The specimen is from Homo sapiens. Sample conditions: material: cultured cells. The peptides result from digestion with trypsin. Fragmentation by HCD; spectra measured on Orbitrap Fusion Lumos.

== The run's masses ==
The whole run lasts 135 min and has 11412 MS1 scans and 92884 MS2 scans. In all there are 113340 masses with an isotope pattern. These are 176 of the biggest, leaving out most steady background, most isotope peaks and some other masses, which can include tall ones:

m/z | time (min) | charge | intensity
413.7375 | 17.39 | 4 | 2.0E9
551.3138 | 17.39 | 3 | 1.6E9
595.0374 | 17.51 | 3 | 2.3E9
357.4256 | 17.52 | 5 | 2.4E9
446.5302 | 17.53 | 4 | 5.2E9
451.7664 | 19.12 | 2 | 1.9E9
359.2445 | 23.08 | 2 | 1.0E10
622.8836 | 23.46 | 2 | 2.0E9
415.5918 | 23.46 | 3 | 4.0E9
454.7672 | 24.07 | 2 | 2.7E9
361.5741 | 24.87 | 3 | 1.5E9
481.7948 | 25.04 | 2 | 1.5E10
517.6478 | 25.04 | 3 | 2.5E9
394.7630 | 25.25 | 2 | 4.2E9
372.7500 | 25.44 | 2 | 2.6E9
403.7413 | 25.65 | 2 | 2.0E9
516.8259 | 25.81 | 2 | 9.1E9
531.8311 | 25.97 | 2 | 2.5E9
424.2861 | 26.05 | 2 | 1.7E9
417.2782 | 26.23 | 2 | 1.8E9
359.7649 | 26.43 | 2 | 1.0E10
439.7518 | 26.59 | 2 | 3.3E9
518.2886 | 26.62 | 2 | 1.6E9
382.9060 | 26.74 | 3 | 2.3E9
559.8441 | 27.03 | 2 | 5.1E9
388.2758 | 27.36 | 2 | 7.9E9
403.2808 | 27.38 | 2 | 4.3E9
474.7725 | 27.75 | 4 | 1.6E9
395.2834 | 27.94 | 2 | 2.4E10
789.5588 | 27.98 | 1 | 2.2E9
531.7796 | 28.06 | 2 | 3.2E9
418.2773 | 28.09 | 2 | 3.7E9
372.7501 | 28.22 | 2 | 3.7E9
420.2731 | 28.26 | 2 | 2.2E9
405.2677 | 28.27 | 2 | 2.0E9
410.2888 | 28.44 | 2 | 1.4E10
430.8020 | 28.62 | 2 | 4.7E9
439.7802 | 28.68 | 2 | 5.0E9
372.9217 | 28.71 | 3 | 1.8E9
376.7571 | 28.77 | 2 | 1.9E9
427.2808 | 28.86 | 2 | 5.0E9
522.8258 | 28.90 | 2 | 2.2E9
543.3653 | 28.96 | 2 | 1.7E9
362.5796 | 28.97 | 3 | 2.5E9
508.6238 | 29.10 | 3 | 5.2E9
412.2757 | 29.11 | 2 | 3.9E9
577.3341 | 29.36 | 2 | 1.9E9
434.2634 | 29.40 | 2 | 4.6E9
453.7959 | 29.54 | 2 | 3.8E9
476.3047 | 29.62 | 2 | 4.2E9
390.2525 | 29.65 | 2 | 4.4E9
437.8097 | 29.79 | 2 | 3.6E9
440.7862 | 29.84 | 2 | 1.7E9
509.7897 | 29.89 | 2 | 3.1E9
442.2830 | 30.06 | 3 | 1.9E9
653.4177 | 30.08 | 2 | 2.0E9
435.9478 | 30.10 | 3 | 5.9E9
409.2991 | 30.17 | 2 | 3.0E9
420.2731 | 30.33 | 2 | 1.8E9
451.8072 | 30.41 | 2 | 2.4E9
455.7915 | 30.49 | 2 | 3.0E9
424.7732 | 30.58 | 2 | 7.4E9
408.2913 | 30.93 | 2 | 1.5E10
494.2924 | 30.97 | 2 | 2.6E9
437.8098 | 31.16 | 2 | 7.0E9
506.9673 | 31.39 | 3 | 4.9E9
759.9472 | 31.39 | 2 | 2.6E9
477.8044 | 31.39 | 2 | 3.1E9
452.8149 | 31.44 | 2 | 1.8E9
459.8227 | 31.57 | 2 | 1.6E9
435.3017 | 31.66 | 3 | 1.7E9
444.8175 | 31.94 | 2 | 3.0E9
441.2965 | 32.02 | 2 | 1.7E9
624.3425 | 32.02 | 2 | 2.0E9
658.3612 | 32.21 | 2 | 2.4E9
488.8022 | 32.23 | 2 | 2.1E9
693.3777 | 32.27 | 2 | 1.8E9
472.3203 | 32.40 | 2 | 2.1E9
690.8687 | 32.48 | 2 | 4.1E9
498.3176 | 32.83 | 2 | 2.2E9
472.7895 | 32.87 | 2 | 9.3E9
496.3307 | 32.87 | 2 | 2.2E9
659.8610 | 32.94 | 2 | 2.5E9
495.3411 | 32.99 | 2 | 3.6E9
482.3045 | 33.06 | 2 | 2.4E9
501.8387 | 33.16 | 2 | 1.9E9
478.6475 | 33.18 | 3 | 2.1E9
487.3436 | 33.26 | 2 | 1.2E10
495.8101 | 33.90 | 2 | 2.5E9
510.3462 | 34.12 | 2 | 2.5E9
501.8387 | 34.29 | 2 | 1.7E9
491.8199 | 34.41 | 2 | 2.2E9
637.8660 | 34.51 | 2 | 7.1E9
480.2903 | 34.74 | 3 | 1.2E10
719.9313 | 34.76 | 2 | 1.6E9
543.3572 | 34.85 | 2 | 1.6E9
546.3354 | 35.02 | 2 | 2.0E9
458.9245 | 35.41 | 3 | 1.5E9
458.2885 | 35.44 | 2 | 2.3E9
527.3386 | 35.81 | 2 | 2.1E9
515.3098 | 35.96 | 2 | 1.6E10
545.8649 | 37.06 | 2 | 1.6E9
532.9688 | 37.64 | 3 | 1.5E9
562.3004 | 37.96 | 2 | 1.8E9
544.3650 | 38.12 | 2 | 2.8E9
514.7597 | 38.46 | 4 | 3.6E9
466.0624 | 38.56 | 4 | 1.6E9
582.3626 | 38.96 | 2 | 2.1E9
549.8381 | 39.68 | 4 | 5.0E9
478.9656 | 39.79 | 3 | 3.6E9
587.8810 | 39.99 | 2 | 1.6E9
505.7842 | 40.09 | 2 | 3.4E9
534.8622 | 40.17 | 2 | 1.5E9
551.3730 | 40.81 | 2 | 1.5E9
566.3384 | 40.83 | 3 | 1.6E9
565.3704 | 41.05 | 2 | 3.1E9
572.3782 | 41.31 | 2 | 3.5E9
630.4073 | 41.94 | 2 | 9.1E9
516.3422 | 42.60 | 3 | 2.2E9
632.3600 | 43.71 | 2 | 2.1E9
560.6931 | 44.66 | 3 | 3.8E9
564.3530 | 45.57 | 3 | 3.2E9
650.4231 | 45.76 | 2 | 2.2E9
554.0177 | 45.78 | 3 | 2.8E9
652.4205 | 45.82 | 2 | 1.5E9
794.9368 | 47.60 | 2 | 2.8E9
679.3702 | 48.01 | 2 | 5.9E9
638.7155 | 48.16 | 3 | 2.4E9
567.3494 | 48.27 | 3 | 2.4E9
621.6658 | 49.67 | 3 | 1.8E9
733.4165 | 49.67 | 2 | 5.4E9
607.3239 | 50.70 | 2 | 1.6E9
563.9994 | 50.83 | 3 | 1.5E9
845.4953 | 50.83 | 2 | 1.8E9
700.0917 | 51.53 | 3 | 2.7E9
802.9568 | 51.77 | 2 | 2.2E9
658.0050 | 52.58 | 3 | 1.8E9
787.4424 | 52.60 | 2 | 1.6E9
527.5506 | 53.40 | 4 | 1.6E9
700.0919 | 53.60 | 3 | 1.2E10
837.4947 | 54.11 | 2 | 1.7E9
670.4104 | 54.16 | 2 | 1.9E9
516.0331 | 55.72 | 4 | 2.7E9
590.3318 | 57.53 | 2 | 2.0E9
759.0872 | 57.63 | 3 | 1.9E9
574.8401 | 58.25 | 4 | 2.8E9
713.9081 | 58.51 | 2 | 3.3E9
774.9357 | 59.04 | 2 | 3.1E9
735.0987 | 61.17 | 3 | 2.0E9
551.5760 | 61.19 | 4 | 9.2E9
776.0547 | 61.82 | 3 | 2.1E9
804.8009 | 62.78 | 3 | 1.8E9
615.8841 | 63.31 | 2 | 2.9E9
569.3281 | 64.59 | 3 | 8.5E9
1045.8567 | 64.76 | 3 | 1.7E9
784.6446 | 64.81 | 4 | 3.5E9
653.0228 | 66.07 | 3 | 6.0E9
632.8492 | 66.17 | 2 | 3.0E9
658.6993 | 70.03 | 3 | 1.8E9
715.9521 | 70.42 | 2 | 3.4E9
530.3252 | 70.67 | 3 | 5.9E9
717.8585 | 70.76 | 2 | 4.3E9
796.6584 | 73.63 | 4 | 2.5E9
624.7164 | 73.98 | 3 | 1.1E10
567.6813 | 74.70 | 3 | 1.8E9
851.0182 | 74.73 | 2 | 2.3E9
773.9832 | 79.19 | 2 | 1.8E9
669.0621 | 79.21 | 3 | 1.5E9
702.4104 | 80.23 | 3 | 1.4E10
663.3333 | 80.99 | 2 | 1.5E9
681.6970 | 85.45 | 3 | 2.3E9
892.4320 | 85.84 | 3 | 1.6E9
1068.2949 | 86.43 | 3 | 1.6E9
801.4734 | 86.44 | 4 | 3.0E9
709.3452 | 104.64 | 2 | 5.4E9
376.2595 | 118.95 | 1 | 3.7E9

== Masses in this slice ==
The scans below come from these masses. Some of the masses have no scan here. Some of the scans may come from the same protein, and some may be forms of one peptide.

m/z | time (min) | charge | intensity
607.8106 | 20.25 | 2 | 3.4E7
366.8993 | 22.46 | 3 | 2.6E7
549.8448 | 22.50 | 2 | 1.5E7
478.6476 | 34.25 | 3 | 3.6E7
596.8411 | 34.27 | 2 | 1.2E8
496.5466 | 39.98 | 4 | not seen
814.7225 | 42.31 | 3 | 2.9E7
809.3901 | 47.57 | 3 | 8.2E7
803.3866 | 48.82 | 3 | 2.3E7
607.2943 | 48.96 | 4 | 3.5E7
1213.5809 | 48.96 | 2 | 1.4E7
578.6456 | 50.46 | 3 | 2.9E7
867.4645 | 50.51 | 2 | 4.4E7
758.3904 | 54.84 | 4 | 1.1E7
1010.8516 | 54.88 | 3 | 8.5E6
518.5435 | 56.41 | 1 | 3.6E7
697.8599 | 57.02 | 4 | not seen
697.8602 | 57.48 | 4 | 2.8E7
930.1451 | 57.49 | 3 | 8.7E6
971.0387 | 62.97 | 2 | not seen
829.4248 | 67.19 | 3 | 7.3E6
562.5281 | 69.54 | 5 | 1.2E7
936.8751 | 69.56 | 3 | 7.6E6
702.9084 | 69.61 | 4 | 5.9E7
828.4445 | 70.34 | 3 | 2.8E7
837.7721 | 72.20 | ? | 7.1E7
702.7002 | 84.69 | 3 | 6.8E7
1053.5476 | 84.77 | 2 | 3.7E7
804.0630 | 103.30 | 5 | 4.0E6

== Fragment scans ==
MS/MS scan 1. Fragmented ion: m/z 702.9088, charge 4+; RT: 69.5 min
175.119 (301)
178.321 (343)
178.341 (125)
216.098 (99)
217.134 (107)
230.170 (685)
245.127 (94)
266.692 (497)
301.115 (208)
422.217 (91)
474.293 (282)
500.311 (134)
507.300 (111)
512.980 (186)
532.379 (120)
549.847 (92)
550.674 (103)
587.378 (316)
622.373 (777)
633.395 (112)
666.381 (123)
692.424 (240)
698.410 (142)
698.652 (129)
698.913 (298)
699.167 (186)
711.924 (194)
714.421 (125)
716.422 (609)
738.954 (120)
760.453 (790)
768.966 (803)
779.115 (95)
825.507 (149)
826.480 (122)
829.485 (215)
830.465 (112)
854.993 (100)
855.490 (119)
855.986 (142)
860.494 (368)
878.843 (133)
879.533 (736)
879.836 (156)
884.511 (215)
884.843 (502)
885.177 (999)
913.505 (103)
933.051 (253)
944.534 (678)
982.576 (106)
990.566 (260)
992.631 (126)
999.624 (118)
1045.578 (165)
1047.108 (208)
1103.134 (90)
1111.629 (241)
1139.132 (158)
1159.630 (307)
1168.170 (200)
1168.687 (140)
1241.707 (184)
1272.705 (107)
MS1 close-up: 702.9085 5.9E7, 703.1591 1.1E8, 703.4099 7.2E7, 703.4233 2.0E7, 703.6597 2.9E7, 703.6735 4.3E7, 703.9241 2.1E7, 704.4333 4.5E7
Leading candidate: [+229.1629]-PFLELDTNLPANRVPAGLEK[+229.1629]R
Posterior probability: 0.99
Alternatives: none
Source protein: D-dopachrome decarboxylase (DDT, P30046) (or a close relative)
Peak identities:
y1+	175.12
internal-TN	216.10
intact tag	230.17
y2++	266.69
b2+	474.29
y7++	500.31
y12+++	512.98
y2+	532.38
y8++	549.85
y13+++	550.67
b3+	587.38
y15+++	622.37
y17+++	698.41
precursor-NH3++++	698.65
y11-NH3++	711.92
b4+	716.42
y12-NH3++	760.45
y12++	768.97
y19+++	779.12
y13++	825.51
b20+++	878.84
y15++	933.05
b6+	944.53
y16++	990.57
y7+	999.62
b7+	1045.58
y17++	1047.11
y18++	1111.63
b19++	1139.13
b8+	1159.63
y19++	1168.17
y20++	1241.71
b9+	1272.71

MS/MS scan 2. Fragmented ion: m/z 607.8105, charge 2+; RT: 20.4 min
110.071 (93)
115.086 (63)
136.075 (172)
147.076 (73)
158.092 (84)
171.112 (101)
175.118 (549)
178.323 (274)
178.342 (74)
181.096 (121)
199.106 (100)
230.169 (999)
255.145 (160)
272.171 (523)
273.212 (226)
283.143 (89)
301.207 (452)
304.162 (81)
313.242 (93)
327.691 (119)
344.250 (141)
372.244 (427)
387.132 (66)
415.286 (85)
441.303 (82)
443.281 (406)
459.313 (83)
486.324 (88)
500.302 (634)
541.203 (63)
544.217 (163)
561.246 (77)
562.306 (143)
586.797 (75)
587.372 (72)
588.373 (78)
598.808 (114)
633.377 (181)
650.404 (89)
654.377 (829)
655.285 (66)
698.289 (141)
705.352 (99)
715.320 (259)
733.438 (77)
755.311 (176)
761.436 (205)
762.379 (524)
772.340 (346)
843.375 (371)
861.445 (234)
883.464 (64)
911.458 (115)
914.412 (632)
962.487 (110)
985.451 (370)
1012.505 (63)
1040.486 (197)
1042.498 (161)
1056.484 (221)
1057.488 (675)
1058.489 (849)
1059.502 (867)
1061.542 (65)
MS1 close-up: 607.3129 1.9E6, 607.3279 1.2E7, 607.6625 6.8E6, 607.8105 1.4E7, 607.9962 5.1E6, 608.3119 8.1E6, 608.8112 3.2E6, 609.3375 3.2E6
Leading candidate: [+229.1629]-AAAGPGPC[+57.0215]ER
Posterior probability: 0.99
Alternatives: none
Source protein: Sequestosome-1 (SQSTM1, Q13501)
Peak identities:
y1-NH3+	158.09
y1+	175.12
intact tag	230.17
a1+	273.21
b1+	301.21
y2+	304.16
a2+	344.25
b2+	372.24
internal-PC[+57.0215]E	387.13
a3+	415.29
b3+	443.28
b4+	500.30
internal-PGPC[+57.0215]E	541.20
y4-NH3+	544.22
y4+	561.25
precursor-H2O++	598.81
b6+	654.38
y6-NH3+	698.29
y6+	715.32
y7-NH3+	755.31
y7+	772.34
y8+	843.38
a8+	883.46
b8+	911.46
y9+	914.41

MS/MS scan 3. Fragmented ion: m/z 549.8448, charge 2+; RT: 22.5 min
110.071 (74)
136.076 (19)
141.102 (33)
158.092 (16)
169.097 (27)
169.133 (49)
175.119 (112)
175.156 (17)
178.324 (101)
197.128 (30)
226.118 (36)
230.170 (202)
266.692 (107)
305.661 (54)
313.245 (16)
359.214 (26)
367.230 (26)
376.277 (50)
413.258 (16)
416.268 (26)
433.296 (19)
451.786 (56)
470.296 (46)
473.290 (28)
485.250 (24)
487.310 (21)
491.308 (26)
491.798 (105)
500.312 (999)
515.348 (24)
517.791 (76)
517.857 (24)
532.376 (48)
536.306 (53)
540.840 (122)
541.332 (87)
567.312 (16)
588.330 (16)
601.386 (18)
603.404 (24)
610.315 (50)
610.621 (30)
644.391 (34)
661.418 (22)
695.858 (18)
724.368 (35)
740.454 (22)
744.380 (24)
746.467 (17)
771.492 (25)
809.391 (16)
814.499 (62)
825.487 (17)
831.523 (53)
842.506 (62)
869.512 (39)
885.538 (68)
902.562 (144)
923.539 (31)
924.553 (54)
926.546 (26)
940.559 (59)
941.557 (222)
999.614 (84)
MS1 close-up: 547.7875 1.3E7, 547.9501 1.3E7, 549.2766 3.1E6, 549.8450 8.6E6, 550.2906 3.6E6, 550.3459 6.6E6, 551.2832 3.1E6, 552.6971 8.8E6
Compared with scan 1, this peptide measures about 1709.93 Da lighter. The peaks in common include that scan's y1+, y2+, y7+ and y7++.
Leading candidate: VPAGLEK[+229.1629]R
Posterior probability: 0.99
Alternatives: none
Source protein: D-dopachrome decarboxylase (DDT, P30046) (or a close relative)
Peak identities:
internal-PA-CO	141.10
y1-NH3+	158.09
internal-PA	169.10
a2+	169.13
y1+	175.12
b2+	197.13
internal-PAG	226.12
intact tag	230.17
y5++	416.27
y6++	451.79
internal-EK[+229.1629]	487.31
y7-H2O++	491.31
y7-NH3++	491.80
y7++	500.31
y2-NH3+	515.35
y2+	532.38
precursor-H2O++	540.84
precursor-NH3++	541.33
b6+	567.31
y3-NH3+	644.39
y3+	661.42
y5-NH3+	814.50
y5+	831.52
y6-NH3+	885.54
y6+	902.56
y7+	999.61

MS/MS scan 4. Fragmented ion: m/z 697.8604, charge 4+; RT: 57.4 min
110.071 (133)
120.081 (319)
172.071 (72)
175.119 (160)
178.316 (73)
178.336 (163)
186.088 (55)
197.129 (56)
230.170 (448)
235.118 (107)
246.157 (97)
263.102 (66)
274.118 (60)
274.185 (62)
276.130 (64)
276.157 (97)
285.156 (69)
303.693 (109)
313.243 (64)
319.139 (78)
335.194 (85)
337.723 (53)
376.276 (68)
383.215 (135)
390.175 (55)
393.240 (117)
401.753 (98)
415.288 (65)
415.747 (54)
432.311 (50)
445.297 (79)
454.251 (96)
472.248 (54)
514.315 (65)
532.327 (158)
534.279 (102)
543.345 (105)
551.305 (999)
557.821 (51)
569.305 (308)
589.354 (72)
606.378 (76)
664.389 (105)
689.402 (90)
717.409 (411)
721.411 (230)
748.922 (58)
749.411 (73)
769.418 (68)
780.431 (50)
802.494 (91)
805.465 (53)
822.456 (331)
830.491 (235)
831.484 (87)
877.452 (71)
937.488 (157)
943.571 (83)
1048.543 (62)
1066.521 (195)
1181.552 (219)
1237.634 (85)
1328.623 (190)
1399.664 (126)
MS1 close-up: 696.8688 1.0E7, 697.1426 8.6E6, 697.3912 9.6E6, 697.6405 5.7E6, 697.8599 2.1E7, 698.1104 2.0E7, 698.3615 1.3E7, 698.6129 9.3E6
Leading candidate: SSK[+229.1629]GQIIGNFQAFDEDTGLPAHAR
Posterior probability: 0.99
Alternatives: none
Source protein: Desmoglein-2 (DSG2, Q14126)
Peak identities:
imm. H	110.07
imm. F	120.08
internal-GN	172.07
y1+	175.12
internal-GQ	186.09
intact tag	230.17
y2+	246.16
internal-FD	263.10
y5++	276.16
internal-IGN	285.16
internal-GNF	319.14
y3+	383.22
internal-NFQ	390.18
internal-K[+229.1629]G	415.29
b6++	415.75
internal-SK[+229.1629]	445.30
y4+	454.25
b3-H2O+	514.32
b3+	532.33
y5-NH3+	534.28
internal-K[+229.1629]GQ	543.35
y5+	551.31
b9++	557.82
b4+	589.35
y6+	664.39
b5+	717.41
y7+	721.41
a6+	802.49
y8+	822.46
b6+	830.49
y9+	937.49
b7+	943.57
y10+	1066.52
y11+	1181.55
y12+	1328.62
y13+	1399.66

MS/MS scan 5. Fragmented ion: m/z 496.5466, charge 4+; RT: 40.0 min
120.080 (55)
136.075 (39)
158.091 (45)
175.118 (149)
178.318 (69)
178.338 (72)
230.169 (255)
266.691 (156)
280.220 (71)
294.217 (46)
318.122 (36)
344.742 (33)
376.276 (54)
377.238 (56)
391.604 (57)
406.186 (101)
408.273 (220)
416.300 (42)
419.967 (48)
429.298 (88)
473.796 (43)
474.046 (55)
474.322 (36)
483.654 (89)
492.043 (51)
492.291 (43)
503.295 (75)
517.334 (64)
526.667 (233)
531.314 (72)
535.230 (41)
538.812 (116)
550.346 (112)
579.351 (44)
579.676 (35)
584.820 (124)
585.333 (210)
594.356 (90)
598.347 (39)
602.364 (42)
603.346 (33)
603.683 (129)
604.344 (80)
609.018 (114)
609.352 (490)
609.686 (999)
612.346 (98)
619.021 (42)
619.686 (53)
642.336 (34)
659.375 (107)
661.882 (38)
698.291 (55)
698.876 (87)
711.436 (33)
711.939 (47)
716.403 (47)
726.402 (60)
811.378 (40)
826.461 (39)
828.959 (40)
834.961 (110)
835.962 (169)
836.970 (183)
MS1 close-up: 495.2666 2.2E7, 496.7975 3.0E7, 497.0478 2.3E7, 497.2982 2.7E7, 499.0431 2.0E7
Leading candidate: [+229.1629]-K[+229.1629]LDK[+229.1629]LYEAC[+57.0215]R
Posterior probability: 0.99
Alternatives: none
Source protein: Cell division cycle protein 16 homolog (CDC16, Q13042)
Peak identities:
imm. Y	136.08
y1-NH3+	158.09
y1+	175.12
intact tag	230.17
b1++	294.22
y2-NH3+	318.12
b4+++	391.60
y3+	406.19
b3++	408.27
b5+++	429.30
b6+++	483.65
precursor-H2O++++	492.04
precursor-NH3++++	492.29
b7+++	526.67
y4+	535.23
b8+++	550.35
y7++	584.82
b9+++	603.68
y8++	642.34
y5+	698.29
y9++	698.88
y6+	811.38

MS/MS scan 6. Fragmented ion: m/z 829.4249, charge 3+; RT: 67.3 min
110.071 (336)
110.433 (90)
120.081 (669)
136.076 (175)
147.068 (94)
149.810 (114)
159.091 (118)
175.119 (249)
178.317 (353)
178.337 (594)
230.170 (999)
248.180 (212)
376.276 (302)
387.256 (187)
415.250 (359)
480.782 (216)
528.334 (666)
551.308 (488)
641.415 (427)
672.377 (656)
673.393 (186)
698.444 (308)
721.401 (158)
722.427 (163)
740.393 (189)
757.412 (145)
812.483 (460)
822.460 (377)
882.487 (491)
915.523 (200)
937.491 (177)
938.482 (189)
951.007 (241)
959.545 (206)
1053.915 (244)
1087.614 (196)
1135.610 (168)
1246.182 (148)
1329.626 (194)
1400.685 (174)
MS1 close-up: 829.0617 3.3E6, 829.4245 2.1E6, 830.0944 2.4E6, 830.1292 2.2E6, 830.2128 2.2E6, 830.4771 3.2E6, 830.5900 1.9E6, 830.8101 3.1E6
Compared with scan 4, this peptide measures about 302.16 Da lighter. The peaks in common include scan 4's y1+, y5+, y7+, y8+ and y9+. Shifted by that mass: scan 4's b5+ to 415.25 (b2+ here), b6+ to 528.33 (b3+ here), b7+ to 641.42 (b4+ here).
Leading candidate: [+229.1629]-GQIIGNFQAFDEDTGLPAHAR
Posterior probability: 0.99
Alternatives: none
Source protein: Desmoglein-2 (DSG2, Q14126)
Peak identities:
imm. H	110.07
imm. F	120.08
y1+	175.12
intact tag	230.17
a2+	387.26
b2+	415.25
b3+	528.33
y5+	551.31
b4+	641.42
b5+	698.44
y7+	721.40
b6+	812.48
y8+	822.46
y9+	937.49
b7+	959.55
b8+	1087.61

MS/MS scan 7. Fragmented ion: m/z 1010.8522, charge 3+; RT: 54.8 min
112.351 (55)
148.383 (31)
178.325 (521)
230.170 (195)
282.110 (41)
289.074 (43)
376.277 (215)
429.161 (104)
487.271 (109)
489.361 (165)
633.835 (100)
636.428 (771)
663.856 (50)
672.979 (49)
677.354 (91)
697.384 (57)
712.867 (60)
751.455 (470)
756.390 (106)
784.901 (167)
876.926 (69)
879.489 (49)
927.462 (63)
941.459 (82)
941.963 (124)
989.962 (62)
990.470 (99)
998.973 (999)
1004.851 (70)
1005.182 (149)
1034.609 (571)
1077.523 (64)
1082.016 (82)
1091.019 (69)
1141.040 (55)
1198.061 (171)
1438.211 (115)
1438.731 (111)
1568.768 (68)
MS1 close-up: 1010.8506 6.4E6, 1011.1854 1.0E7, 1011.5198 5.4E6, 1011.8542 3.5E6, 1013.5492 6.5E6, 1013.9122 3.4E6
Leading candidate: [+229.1629]-AGEARPGPTAESASGPSEDPSVN[+0.9840]FLK[+229.1629]
Posterior probability: 0.99
Alternatives: none
Source protein: Sequestosome-1 (SQSTM1, Q13501)
Peak identities:
intact tag	230.17
y1+	376.28
internal-PSED	429.16
b3+	487.27
y2+	489.36
b11++	633.84
y3+	636.43
b12++	677.35
b5-NH3+	697.38
b13++	712.87
y4+	751.46
b14++	756.39
b15++	784.90
b17++	876.93
b18++	941.46
b18++ iso1	941.96
b19-H2O++	989.96
b19-NH3++	990.47
b19++	998.97
precursor-H2O+++	1004.85
precursor-NH3+++	1005.18
y7+	1034.61
b21++	1091.02
b23++	1198.06
b15+	1568.77

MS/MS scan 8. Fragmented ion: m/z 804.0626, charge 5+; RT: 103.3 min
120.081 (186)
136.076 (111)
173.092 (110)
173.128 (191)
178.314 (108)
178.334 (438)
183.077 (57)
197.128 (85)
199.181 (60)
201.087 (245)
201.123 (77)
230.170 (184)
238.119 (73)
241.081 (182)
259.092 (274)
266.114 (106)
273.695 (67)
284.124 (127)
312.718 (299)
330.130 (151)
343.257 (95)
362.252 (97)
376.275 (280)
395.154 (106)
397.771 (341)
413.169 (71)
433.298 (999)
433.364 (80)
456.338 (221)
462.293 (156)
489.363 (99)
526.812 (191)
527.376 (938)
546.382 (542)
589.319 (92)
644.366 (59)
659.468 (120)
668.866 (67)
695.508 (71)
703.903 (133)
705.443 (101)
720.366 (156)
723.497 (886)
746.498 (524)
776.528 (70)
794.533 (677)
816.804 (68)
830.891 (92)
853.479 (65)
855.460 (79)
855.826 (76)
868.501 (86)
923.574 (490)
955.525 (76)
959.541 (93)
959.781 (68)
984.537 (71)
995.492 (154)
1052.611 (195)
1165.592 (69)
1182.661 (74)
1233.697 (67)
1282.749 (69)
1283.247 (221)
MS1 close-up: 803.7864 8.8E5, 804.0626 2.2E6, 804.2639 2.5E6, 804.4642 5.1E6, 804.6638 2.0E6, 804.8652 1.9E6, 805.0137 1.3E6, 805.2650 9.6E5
Leading candidate: unassigned

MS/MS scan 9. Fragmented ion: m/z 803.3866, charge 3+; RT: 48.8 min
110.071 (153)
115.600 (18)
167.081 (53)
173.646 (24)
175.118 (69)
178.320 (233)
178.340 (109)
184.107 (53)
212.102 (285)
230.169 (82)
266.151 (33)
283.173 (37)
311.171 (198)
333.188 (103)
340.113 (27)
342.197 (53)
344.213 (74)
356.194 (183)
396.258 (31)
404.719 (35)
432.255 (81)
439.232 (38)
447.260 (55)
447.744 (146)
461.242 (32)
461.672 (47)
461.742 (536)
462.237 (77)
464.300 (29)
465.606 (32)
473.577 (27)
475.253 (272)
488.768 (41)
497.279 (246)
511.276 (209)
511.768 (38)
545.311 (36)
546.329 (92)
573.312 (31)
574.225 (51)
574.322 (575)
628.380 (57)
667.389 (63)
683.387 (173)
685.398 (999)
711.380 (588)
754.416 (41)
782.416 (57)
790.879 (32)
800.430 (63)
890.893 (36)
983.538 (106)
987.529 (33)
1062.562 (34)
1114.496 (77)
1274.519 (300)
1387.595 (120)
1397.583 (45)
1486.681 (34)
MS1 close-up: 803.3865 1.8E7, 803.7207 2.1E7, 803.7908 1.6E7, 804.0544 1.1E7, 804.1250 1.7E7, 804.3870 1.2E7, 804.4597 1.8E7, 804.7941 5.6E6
Leading candidate: [+229.1629]-NMVHPNVIC[+57.0215]DGC[+57.0215]N[-17.0265]GPVVGTR
Posterior probability: 0.75
Alternatives: none
Source protein: Sequestosome-1 (SQSTM1, Q13501), if the peptide is right
Peak identities:
imm. H	110.07
y1+	175.12
internal-PN-CO	184.11
internal-PN	212.10
intact tag	230.17
internal-PNV	311.17
y3+	333.19
b1+	344.21
b4++	356.19
b5++	404.72
y4+	432.26
a2+	447.26
b6++	461.74
b2+	475.25
b7++	511.28
a3+	546.33
b3+	574.32
y6+	628.38
y7-H2O+	667.39
a4+	683.39
y7+	685.40
b4+	711.38
y8+	782.42
b14++	890.89
y11+	1114.50
y12+	1274.52
y13+	1387.60
y14+	1486.68

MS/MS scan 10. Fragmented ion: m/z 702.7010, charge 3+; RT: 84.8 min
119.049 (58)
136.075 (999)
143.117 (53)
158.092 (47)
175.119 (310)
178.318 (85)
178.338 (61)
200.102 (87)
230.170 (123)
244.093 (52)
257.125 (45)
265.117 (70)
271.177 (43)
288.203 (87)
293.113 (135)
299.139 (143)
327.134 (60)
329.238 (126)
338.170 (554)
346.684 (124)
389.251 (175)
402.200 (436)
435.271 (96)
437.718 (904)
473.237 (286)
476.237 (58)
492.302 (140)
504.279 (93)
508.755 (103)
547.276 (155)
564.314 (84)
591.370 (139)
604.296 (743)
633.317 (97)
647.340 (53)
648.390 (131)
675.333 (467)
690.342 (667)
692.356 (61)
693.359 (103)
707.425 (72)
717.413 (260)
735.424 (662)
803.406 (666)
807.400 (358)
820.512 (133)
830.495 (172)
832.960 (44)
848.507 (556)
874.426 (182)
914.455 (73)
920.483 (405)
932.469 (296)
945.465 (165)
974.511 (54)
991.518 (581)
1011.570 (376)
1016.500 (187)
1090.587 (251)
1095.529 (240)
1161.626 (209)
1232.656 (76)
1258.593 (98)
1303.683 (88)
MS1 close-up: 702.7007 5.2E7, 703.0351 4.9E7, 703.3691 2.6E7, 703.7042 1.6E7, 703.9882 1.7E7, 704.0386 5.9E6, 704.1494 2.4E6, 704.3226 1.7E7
Leading candidate: [+229.1629]-DMAGAQAAAVALNEEFLR
Posterior probability: 0.99
Alternatives: none
Source protein: Desmoglein-2 (DSG2, Q14126)
Peak identities:
y1-NH3+	158.09
y1+	175.12
internal-AQ	200.10
intact tag	230.17
internal-NE	244.09
internal-GAQ	257.13
y2-NH3+	271.18
y2+	288.20
y3+	435.27
b2+	476.24
b3+	547.28
y4+	564.31
b4+	604.30
a5+	647.34
b5+	675.33
y5+	693.36
y6+	807.40
b7+	874.43
y7+	920.48
b8+	945.47
y8+	991.52
b9+	1016.50
y9+	1090.59
y10+	1161.63
y11+	1232.66

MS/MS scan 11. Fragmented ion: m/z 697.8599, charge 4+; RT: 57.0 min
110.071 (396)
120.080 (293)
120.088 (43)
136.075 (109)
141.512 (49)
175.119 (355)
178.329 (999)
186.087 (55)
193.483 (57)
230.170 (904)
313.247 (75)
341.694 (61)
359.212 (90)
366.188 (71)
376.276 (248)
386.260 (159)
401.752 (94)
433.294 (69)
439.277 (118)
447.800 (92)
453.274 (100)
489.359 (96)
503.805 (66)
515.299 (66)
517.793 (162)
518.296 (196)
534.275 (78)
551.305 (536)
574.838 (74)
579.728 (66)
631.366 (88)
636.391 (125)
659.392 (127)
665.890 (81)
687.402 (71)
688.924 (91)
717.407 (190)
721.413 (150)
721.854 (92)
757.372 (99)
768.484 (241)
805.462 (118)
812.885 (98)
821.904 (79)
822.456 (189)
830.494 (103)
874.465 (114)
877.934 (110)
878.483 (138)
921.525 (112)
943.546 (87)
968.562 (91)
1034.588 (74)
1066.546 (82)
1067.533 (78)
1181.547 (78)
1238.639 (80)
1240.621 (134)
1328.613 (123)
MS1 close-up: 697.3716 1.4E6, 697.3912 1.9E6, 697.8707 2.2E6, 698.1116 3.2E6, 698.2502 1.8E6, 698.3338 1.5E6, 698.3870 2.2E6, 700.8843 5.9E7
The same precursor as scan 4 and at about the same time. The peaks in common include scan 4's b5+, b6+, y1+, y5+, y7+, y8+, y11+ and y12+.
Leading candidate: SSK[+229.1629]GQIIGNFQAFDEDTGLPAHAR
Posterior probability: 0.90
Alternatives: none
Source protein: Desmoglein-2 (DSG2, Q14126)
Peak identities:
imm. H	110.07
imm. F	120.08
y1+	175.12
intact tag	230.17
b5++	359.21
y3-NH3+	366.19
b3-NH3+	515.30
y5-NH3+	534.28
y5+	551.31
b10++	631.37
b5+	717.41
y7+	721.41
y8+	822.46
b6+	830.49
y10+	1066.55
y11+	1181.55
y12+	1328.61

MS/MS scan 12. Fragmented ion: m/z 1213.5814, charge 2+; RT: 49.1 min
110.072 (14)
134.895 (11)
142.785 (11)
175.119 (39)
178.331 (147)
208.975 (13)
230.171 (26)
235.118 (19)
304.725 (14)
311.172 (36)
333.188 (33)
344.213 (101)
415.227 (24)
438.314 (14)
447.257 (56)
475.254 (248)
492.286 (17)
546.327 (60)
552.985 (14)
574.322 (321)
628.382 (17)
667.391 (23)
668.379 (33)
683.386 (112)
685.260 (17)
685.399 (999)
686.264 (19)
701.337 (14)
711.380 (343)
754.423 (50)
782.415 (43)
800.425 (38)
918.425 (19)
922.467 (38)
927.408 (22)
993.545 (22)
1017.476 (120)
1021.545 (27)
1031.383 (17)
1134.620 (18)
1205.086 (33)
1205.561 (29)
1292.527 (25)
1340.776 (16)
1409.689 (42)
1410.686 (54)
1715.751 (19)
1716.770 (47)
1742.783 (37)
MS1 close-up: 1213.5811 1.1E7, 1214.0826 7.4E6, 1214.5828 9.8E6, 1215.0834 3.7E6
Leading candidate: [+229.1629]-NMVHPNVIC[+57.0215]DGC[+57.0215]N[+0.9840]GPVVGTR
Posterior probability: 0.99
Alternatives: none
Source protein: Sequestosome-1 (SQSTM1, Q13501)
Peak identities:
imm. H	110.07
y1+	175.12
intact tag	230.17
internal-HP	235.12
internal-PNV	311.17
y3+	333.19
b1+	344.21
y4-NH3+	415.23
a2+	447.26
b2+	475.25
a3+	546.33
b3+	574.32
y6+	628.38
y7-H2O+	667.39
y7-NH3+	668.38
a4+	683.39
y7+	685.40
b4+	711.38
y8-H2O+	782.42
y8+	800.43
a7+	993.55
y10+	1017.48
b7+	1021.55
b8+	1134.62
y12+	1292.53
b10+	1409.69
b10+ iso1	1410.69

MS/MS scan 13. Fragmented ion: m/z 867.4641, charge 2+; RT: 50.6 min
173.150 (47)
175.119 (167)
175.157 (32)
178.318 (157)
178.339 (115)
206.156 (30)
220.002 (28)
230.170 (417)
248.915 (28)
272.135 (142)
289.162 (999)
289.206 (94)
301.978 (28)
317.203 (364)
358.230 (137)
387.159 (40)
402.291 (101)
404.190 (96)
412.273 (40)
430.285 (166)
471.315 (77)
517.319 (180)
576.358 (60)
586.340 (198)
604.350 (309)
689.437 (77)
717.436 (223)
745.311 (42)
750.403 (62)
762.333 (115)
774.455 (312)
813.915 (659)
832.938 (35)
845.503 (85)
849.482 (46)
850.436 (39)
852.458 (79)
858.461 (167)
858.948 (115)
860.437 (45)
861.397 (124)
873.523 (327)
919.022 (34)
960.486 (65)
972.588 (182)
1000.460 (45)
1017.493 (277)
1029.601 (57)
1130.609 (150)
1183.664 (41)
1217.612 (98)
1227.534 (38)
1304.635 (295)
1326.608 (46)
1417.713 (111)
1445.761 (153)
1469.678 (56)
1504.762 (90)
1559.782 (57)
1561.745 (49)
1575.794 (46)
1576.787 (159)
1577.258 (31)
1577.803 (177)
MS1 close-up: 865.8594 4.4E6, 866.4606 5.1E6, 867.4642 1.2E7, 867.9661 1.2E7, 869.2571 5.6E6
Leading candidate: [+229.1629]-SISSIGVVGTAEDNR
Posterior probability: 0.99
Alternatives: none
Source protein: D-dopachrome decarboxylase (DDT, P30046) (or a close relative)
Peak identities:
y1+	175.12
intact tag	230.17
y2-NH3+	272.14
y2+	289.16
a1+	289.21
b1+	317.20
y3-NH3+	387.16
a2+	402.29
y3+	404.19
b2-H2O+	412.27
b2+	430.29
b3+	517.32
a4+	576.36
b4-H2O+	586.34
b4+	604.35
a5+	689.44
b5+	717.44
y7-NH3+	745.31
y7+	762.33
b6+	774.46
precursor-H2O++	858.46
precursor-NH3++	858.95
y8+	861.40
b7+	873.52
y9+	960.49
b8+	972.59
y10-NH3+	1000.46
y10+	1017.49
b9+	1029.60
y12+	1217.61
y13+	1304.64
y14+	1417.71
b13+	1445.76
b14+	1559.78

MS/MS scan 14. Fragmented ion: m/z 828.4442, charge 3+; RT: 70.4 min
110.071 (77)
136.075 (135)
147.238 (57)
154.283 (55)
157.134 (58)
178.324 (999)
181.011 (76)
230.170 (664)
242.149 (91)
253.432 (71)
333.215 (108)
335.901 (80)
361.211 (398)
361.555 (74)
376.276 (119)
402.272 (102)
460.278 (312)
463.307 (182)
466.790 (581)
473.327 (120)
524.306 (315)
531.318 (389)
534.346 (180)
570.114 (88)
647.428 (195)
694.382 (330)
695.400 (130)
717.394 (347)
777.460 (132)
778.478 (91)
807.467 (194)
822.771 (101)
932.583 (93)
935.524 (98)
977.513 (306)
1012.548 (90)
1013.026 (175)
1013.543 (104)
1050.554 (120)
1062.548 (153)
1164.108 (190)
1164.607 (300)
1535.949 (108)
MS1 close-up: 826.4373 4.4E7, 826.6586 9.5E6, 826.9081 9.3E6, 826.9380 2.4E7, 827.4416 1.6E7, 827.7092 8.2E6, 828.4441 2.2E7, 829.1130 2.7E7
Leading candidate: [+229.1629]-MVAYLQDSALDDERLASK[+229.1629]
Posterior probability: 0.99
Alternatives: none
Source protein: GRB10-interacting GYF protein 2 (GIGYF2, Q6Y7W6)
Peak identities:
imm. Y	136.08
intact tag	230.17
internal-LQ	242.15
a1+	333.22
b1+	361.21
y1+	376.28
y5++	402.27
b2+	460.28
y2+	463.31
y6++	466.79
y7++	524.31
b3+	531.32
y3+	534.35
y4+	647.43
b4+	694.38
y11++	717.39
b5+	807.47
precursor-NH3+++	822.77
y6+	932.58
b6+	935.52
b7+	1050.55

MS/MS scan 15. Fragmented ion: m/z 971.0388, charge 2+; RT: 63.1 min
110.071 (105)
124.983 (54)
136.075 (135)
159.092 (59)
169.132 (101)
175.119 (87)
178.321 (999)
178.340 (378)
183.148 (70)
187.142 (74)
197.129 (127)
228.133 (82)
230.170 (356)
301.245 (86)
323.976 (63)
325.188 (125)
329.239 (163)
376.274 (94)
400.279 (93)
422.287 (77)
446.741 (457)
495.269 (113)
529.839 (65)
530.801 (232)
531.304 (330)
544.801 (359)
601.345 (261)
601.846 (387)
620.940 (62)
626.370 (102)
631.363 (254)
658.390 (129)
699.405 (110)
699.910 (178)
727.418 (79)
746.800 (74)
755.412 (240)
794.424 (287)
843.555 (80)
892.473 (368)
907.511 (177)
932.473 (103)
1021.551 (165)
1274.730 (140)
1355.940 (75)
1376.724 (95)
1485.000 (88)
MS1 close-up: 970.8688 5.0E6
Leading candidate: not identified

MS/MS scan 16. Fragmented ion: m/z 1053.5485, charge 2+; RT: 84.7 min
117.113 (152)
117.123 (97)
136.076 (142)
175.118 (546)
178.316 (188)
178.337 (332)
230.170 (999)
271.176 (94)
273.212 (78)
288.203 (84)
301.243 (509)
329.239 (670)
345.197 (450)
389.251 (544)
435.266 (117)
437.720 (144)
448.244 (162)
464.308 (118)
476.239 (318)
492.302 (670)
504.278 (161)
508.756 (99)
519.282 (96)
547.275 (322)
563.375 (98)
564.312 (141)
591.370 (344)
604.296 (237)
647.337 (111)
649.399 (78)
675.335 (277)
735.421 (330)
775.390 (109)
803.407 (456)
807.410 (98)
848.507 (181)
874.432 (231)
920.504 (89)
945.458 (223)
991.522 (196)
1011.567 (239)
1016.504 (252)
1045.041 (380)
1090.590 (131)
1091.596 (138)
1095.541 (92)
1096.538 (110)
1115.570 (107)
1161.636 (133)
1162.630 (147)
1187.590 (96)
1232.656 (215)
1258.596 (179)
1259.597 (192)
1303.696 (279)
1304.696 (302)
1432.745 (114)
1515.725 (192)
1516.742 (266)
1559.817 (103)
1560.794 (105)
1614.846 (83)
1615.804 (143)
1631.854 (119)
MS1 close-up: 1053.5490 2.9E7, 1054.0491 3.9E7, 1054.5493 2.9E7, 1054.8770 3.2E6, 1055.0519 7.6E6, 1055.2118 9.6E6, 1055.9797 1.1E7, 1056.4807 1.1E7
Same neutral mass as scan 10, at another charge and at about the same time. Recurring here: that scan's y2+, y3+, y4+, y6+, y8+, y9+, y10+ and y11+.
Leading candidate: [+229.1629]-DMAGAQAAAVALNEEFLR
Posterior probability: 0.99
Alternatives: none
Source protein: Desmoglein-2 (DSG2, Q14126)
Peak identities:
y1+	175.12
intact tag	230.17
y2-NH3+	271.18
y2+	288.20
b1+	345.20
y3+	435.27
a2+	448.24
b2+	476.24
a3+	519.28
b3+	547.28
y4+	564.31
b4+	604.30
a5+	647.34
b5+	675.34
y6+	807.41
b7+	874.43
b8+	945.46
y8+	991.52
b9+	1016.50
precursor-NH3++	1045.04
y9+	1090.59
y9+ iso1	1091.60
b10+	1115.57
y10+	1161.64
y10+ iso1	1162.63
y11+	1232.66
y12+	1303.70
y12+ iso1	1304.70
y15+	1559.82

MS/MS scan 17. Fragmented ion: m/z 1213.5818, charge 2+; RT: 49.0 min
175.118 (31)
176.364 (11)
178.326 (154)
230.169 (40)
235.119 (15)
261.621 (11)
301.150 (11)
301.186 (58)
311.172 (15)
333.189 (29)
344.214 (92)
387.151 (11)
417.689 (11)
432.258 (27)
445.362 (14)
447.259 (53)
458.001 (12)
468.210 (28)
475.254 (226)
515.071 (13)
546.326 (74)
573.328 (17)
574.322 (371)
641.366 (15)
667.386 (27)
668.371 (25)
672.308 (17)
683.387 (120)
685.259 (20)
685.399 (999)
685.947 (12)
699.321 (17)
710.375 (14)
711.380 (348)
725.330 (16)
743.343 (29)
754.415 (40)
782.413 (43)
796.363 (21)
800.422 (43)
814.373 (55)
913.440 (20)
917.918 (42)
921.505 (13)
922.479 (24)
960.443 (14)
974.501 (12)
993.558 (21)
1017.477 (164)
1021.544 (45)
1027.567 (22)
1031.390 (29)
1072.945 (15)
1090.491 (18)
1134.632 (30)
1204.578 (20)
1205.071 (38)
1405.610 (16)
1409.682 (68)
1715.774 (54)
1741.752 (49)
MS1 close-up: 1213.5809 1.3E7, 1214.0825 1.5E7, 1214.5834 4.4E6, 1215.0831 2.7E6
The same precursor as scan 12 and at about the same time. Shared peaks include that scan's b7+, b8+, b10+, y1+, y3+, y7+, y8+ and y10+.
Leading candidate: [+229.1629]-NMVHPNVIC[+57.0215]DGC[+57.0215]N[+0.9840]GPVVGTR
Posterior probability: 0.99
Alternatives: none
Source protein: Sequestosome-1 (SQSTM1, Q13501)
Peak identities:
y1+	175.12
intact tag	230.17
internal-HP	235.12
internal-PNV	311.17
y3+	333.19
b1+	344.21
y4+	432.26
a2+	447.26
b2+	475.25
a3+	546.33
b3+	574.32
y7-H2O+	667.39
y7-NH3+	668.37
a4+	683.39
y7+	685.40
b4+	711.38
b11-NH3++	725.33
y8-H2O+	782.41
y8+	800.42
y17-H2O++	917.92
b6+	922.48
y9+	960.44
y10+	1017.48
b7+	1021.54
b8+	1134.63
precursor-H2O++	1204.58
precursor-NH3++	1205.07
y13+	1405.61
b10+	1409.68
y16+	1715.77
b13+	1741.75

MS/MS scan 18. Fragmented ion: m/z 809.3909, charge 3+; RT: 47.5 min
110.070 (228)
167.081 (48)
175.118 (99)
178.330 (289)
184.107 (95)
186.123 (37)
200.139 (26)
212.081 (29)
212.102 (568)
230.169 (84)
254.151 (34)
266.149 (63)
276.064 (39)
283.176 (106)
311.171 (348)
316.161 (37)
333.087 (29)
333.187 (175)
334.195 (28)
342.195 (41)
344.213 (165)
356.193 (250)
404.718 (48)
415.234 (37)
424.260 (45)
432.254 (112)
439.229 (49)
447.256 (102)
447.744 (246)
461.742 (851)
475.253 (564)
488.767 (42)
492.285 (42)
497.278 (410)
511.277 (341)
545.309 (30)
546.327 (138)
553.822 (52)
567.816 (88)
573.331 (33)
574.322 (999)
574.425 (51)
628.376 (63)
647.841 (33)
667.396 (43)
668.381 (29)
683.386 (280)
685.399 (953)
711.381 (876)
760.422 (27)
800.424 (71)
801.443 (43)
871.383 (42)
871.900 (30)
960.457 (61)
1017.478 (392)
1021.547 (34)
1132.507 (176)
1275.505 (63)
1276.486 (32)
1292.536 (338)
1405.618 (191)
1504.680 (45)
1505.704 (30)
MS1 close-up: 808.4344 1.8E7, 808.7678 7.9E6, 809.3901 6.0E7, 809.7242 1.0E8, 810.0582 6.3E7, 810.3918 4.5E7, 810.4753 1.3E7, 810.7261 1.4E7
Same neutral mass as scan 17, at another charge. Recurring here: that scan's y1+, y3+, y4+, y7+, y8+, y9+, y10+ and y13+.
Leading candidate: [+229.1629]-NMVHPNVIC[+57.0215]DGC[+57.0215]N[+0.9840]GPVVGTR
Posterior probability: 0.99
Alternatives: none
Source protein: Sequestosome-1 (SQSTM1, Q13501)
Peak identities:
imm. H	110.07
y1+	175.12
internal-PN-CO	184.11
internal-PN	212.10
intact tag	230.17
internal-GPV	254.15
internal-C[+57.0215]D	276.06
internal-PNV	311.17
y3-NH3+	316.16
internal-C[+57.0215]DG	333.09
y3+	333.19
y7-H2O++	334.20
b1+	344.21
b4++	356.19
b5++	404.72
y4-NH3+	415.23
y4+	432.25
a2+	447.26
b6++	461.74
b2+	475.25
b7++	511.28
a3+	546.33
b8++	567.82
b3+	574.32
y6+	628.38
y7-H2O+	667.40
a4+	683.39
y7+	685.40
b4+	711.38
y8+	800.42
b13++	871.38
y9+	960.46
y10+	1017.48
b7+	1021.55
y11+	1132.51
y12-NH3+	1275.51
y12+	1292.54
y13+	1405.62
y14+	1504.68

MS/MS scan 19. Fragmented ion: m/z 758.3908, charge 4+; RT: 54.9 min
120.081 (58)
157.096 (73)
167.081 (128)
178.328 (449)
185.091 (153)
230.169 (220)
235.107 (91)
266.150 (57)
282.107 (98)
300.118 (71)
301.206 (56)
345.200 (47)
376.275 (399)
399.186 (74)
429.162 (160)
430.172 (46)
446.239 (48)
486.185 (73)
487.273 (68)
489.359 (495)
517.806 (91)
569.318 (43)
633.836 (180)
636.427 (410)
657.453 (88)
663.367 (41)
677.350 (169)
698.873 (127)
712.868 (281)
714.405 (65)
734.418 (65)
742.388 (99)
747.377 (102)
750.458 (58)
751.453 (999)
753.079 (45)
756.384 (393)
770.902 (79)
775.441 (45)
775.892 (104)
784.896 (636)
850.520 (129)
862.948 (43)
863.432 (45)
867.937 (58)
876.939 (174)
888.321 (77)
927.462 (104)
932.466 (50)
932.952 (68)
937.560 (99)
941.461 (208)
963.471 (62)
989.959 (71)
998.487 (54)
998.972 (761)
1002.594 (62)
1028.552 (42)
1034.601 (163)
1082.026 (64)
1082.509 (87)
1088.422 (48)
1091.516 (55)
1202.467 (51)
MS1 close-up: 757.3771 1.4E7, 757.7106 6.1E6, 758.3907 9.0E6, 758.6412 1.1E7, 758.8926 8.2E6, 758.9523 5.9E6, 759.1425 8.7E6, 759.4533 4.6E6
The same neutral mass as scan 7, in a different charge state and at about the same time. Recurring here: scan 7's b17++, b18++, b19++, y1+, y2+, y3+, y4+ and y7+.
Leading candidate: [+229.1629]-AGEARPGPTAESASGPSEDPSVN[+0.9840]FLK[+229.1629]
Posterior probability: 0.99
Alternatives: none
Source protein: Sequestosome-1 (SQSTM1, Q13501)
Peak identities:
imm. F	120.08
internal-PS-CO	157.10
internal-PS-H2O	167.08
internal-PS	185.09
intact tag	230.17
internal-DPS-H2O	282.11
internal-DPS	300.12
b1+	301.21
y1+	376.28
internal-PTAE	399.19
internal-PSED	429.16
b3+	487.27
y2+	489.36
y7++	517.81
b10++	569.32
b11++	633.84
y3+	636.43
b12++	677.35
b13++	712.87
b5+	714.41
b14-H2O++	747.38
y4+	751.45
b14++	756.38
b15-H2O++	775.89
b15++	784.90
y5+	850.52
b17-H2O++	867.94
b17++	876.94
b18-NH3++	932.95
y6+	937.56
b18++	941.46
b19-H2O++	989.96
b19++	998.97
y7+	1034.60
y19++	1082.03
b21-NH3++	1082.51

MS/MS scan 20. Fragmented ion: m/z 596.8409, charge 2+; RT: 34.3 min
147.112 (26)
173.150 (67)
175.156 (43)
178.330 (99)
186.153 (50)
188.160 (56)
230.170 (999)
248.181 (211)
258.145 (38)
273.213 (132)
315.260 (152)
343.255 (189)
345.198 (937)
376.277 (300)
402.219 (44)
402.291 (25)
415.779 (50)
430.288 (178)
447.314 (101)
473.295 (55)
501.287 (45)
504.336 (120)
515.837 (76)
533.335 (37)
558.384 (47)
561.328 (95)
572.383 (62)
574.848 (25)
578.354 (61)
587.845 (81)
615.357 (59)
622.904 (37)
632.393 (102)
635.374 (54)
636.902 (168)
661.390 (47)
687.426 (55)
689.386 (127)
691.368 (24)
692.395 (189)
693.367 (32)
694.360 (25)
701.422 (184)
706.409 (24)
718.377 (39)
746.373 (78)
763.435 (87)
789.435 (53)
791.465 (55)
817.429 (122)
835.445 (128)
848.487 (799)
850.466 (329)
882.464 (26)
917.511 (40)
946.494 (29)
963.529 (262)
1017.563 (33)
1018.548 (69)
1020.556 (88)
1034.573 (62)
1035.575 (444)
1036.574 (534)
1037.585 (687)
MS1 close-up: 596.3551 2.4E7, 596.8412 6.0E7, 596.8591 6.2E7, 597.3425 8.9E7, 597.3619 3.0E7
Leading candidate: [+229.1629]-N[+0.9840]GVGGMAK[+229.1629]
Posterior probability: 0.99
Alternatives: none
Source protein: Desmoglein-2 (DSG2, Q14126)
Peak identities:
intact tag	230.17
b1+	345.20
y1+	376.28
b2+	402.22
y2-NH3+	430.29
y2+	447.31
a3+	473.30
b3+	501.29
y3-NH3+	561.33
y3+	578.35
y4+	635.37
y5+	692.40
a6+	718.38
b6+	746.37
y6+	791.47
y7+	848.49

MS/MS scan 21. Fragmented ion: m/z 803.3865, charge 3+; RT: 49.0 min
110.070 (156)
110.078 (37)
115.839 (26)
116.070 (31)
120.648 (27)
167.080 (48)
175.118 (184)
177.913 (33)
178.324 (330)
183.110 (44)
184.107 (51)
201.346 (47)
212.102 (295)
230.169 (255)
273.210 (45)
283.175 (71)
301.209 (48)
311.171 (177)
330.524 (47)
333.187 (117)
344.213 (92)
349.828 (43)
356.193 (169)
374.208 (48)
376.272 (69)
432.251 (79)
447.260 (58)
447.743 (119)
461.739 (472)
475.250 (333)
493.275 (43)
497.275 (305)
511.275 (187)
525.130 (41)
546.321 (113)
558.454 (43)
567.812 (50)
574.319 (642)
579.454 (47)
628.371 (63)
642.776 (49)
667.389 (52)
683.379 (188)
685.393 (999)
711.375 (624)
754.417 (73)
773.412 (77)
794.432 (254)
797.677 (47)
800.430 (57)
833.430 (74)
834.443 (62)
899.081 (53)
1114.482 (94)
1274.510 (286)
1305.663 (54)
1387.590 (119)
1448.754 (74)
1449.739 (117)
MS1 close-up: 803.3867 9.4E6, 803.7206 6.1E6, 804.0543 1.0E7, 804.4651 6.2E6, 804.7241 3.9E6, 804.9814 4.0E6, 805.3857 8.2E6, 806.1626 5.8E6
Compared with scan 12, this peptide measures about 18.01 Da lighter. Recurring here: scan 12's b1+, b2+, b3+, b4+, y1+, y3+, y6+ and y7+. Shifted by that mass: that scan's y12+ to 1274.51.
Leading candidate: [+229.1629]-NMVHPNVIC[+57.0215]DGC[+57.0215]N[-17.0265]GPVVGTR
Posterior probability: 0.70
Alternatives: none
Source protein: Sequestosome-1 (SQSTM1, Q13501), if the peptide is right
Peak identities:
imm. H	110.07
y1+	175.12
internal-PN-CO	184.11
internal-PN	212.10
intact tag	230.17
internal-PNV	311.17
y3+	333.19
b1+	344.21
b4++	356.19
y4+	432.25
a2+	447.26
b6++	461.74
b2+	475.25
b7++	511.28
a3+	546.32
b8++	567.81
b3+	574.32
y6+	628.37
y7-H2O+	667.39
a4+	683.38
y7+	685.39
b4+	711.38
y11+	1114.48
y12+	1274.51
y13+	1387.59

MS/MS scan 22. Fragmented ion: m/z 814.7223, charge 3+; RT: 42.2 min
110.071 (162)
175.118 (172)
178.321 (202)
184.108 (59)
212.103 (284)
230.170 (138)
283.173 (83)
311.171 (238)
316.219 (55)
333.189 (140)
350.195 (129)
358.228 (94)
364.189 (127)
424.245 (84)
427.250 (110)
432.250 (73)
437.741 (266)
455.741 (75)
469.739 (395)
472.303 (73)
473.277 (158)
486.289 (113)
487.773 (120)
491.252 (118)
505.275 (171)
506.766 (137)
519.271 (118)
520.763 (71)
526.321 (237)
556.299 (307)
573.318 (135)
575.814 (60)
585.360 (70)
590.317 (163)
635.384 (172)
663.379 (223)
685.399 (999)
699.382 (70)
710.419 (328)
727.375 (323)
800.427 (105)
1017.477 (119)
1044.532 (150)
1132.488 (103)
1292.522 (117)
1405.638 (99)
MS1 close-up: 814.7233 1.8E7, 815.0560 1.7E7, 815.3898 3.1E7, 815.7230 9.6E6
Against scan 18, the neutral mass is about 15.99 Da heavier. Recurring here: scan 18's y3+, y4+, y7+, y8+, y10+, y11+, y12+ and y13+. Moved by the same mass, divided by the ion's charge: that scan's b2+ to 491.25, b3+ to 590.32, b4+ to 727.38, b4++ to 364.19, b6++ to 469.74.
Leading candidate: [+229.1629]-NM[+15.9949]VHPNVIC[+57.0215]DGC[+57.0215]N[+0.9840]GPVVGTR
Posterior probability: 0.99
Alternatives: none
Source protein: Sequestosome-1 (SQSTM1, Q13501)
Peak identities:
imm. H	110.07
y1+	175.12
internal-PN-CO	184.11
internal-PN	212.10
intact tag	230.17
internal-PNV	311.17
a1+	316.22
y3+	333.19
b4++	364.19
b2-CH4SO+	427.25
y4+	432.25
b6++	469.74
b2+	491.25
b7++	519.27
b3-CH4SO+	526.32
b8++	575.81
b3+	590.32
b4-CH4SO+	663.38
y7+	685.40
a4+	699.38
b4+	727.38
y8+	800.43
y10+	1017.48
y11+	1132.49
y12+	1292.52
y13+	1405.64

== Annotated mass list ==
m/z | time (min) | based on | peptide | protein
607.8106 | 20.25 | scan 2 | [+229.1629]-AAAGPGPC[+57.0215]ER | SQSTM1
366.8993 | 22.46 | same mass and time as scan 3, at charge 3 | VPAGLEK[+229.1629]R | DDT (or a close relative)
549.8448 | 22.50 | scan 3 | VPAGLEK[+229.1629]R | DDT (or a close relative)
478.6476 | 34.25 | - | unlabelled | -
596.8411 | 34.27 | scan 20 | [+229.1629]-N[+0.9840]GVGGMAK[+229.1629] | DSG2
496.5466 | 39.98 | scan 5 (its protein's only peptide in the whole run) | [+229.1629]-K[+229.1629]LDK[+229.1629]LYEAC[+57.0215]R | CDC16 (rests on one peptide)
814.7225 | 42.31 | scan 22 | [+229.1629]-NM[+15.9949]VHPNVIC[+57.0215]DGC[+57.0215]N[+0.9840]GPVVGTR | SQSTM1
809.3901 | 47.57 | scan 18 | [+229.1629]-NMVHPNVIC[+57.0215]DGC[+57.0215]N[+0.9840]GPVVGTR | SQSTM1
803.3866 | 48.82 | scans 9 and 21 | [+229.1629]-NMVHPNVIC[+57.0215]DGC[+57.0215]N[-17.0265]GPVVGTR (uncertain) | SQSTM1, if the peptide is right
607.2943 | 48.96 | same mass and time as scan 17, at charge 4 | [+229.1629]-NMVHPNVIC[+57.0215]DGC[+57.0215]N[+0.9840]GPVVGTR | SQSTM1
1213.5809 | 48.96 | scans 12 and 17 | [+229.1629]-NMVHPNVIC[+57.0215]DGC[+57.0215]N[+0.9840]GPVVGTR | SQSTM1
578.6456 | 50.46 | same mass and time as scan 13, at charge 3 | [+229.1629]-SISSIGVVGTAEDNR | DDT (or a close relative)
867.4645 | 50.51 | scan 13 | [+229.1629]-SISSIGVVGTAEDNR | DDT (or a close relative)
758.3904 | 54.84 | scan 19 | [+229.1629]-AGEARPGPTAESASGPSEDPSVN[+0.9840]FLK[+229.1629] | SQSTM1
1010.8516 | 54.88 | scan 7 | [+229.1629]-AGEARPGPTAESASGPSEDPSVN[+0.9840]FLK[+229.1629] | SQSTM1
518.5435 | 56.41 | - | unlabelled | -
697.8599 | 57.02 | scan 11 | SSK[+229.1629]GQIIGNFQAFDEDTGLPAHAR | DSG2
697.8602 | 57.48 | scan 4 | SSK[+229.1629]GQIIGNFQAFDEDTGLPAHAR | DSG2
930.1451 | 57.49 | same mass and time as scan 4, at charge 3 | SSK[+229.1629]GQIIGNFQAFDEDTGLPAHAR | DSG2
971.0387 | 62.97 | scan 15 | unlabelled | -
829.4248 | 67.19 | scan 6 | [+229.1629]-GQIIGNFQAFDEDTGLPAHAR | DSG2
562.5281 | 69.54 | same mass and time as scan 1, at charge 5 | [+229.1629]-PFLELDTNLPANRVPAGLEK[+229.1629]R | DDT (or a close relative)
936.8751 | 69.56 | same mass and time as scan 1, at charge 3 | [+229.1629]-PFLELDTNLPANRVPAGLEK[+229.1629]R | DDT (or a close relative)
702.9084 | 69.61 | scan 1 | [+229.1629]-PFLELDTNLPANRVPAGLEK[+229.1629]R | DDT (or a close relative)
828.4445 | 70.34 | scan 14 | [+229.1629]-MVAYLQDSALDDERLASK[+229.1629] | GIGYF2
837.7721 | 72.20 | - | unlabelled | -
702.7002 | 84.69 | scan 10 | [+229.1629]-DMAGAQAAAVALNEEFLR | DSG2
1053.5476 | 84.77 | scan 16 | [+229.1629]-DMAGAQAAAVALNEEFLR | DSG2
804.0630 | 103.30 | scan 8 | unlabelled | -

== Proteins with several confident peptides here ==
- Scans 1, 3 and 13: 3 peptides of D-dopachrome decarboxylase (DDT, P30046). These scans cover residues 2-22 and 61-75 of its 118 residues. Each could also come from a close relative.
- Scans 2, 7, 12, 17, 18, 19 and 22: 3 peptides of Sequestosome-1 (SQSTM1, Q13501). These scans cover residues 37-46, 120-139 and 213-238 of its 440 residues. Scans 9 and 21 may belong here too.
- Scans 4, 6, 10, 11, 16 and 20: 4 peptides of Desmoglein-2 (DSG2, Q14126). These scans cover residues 404-427, 685-692 and 756-773 of its 1118 residues.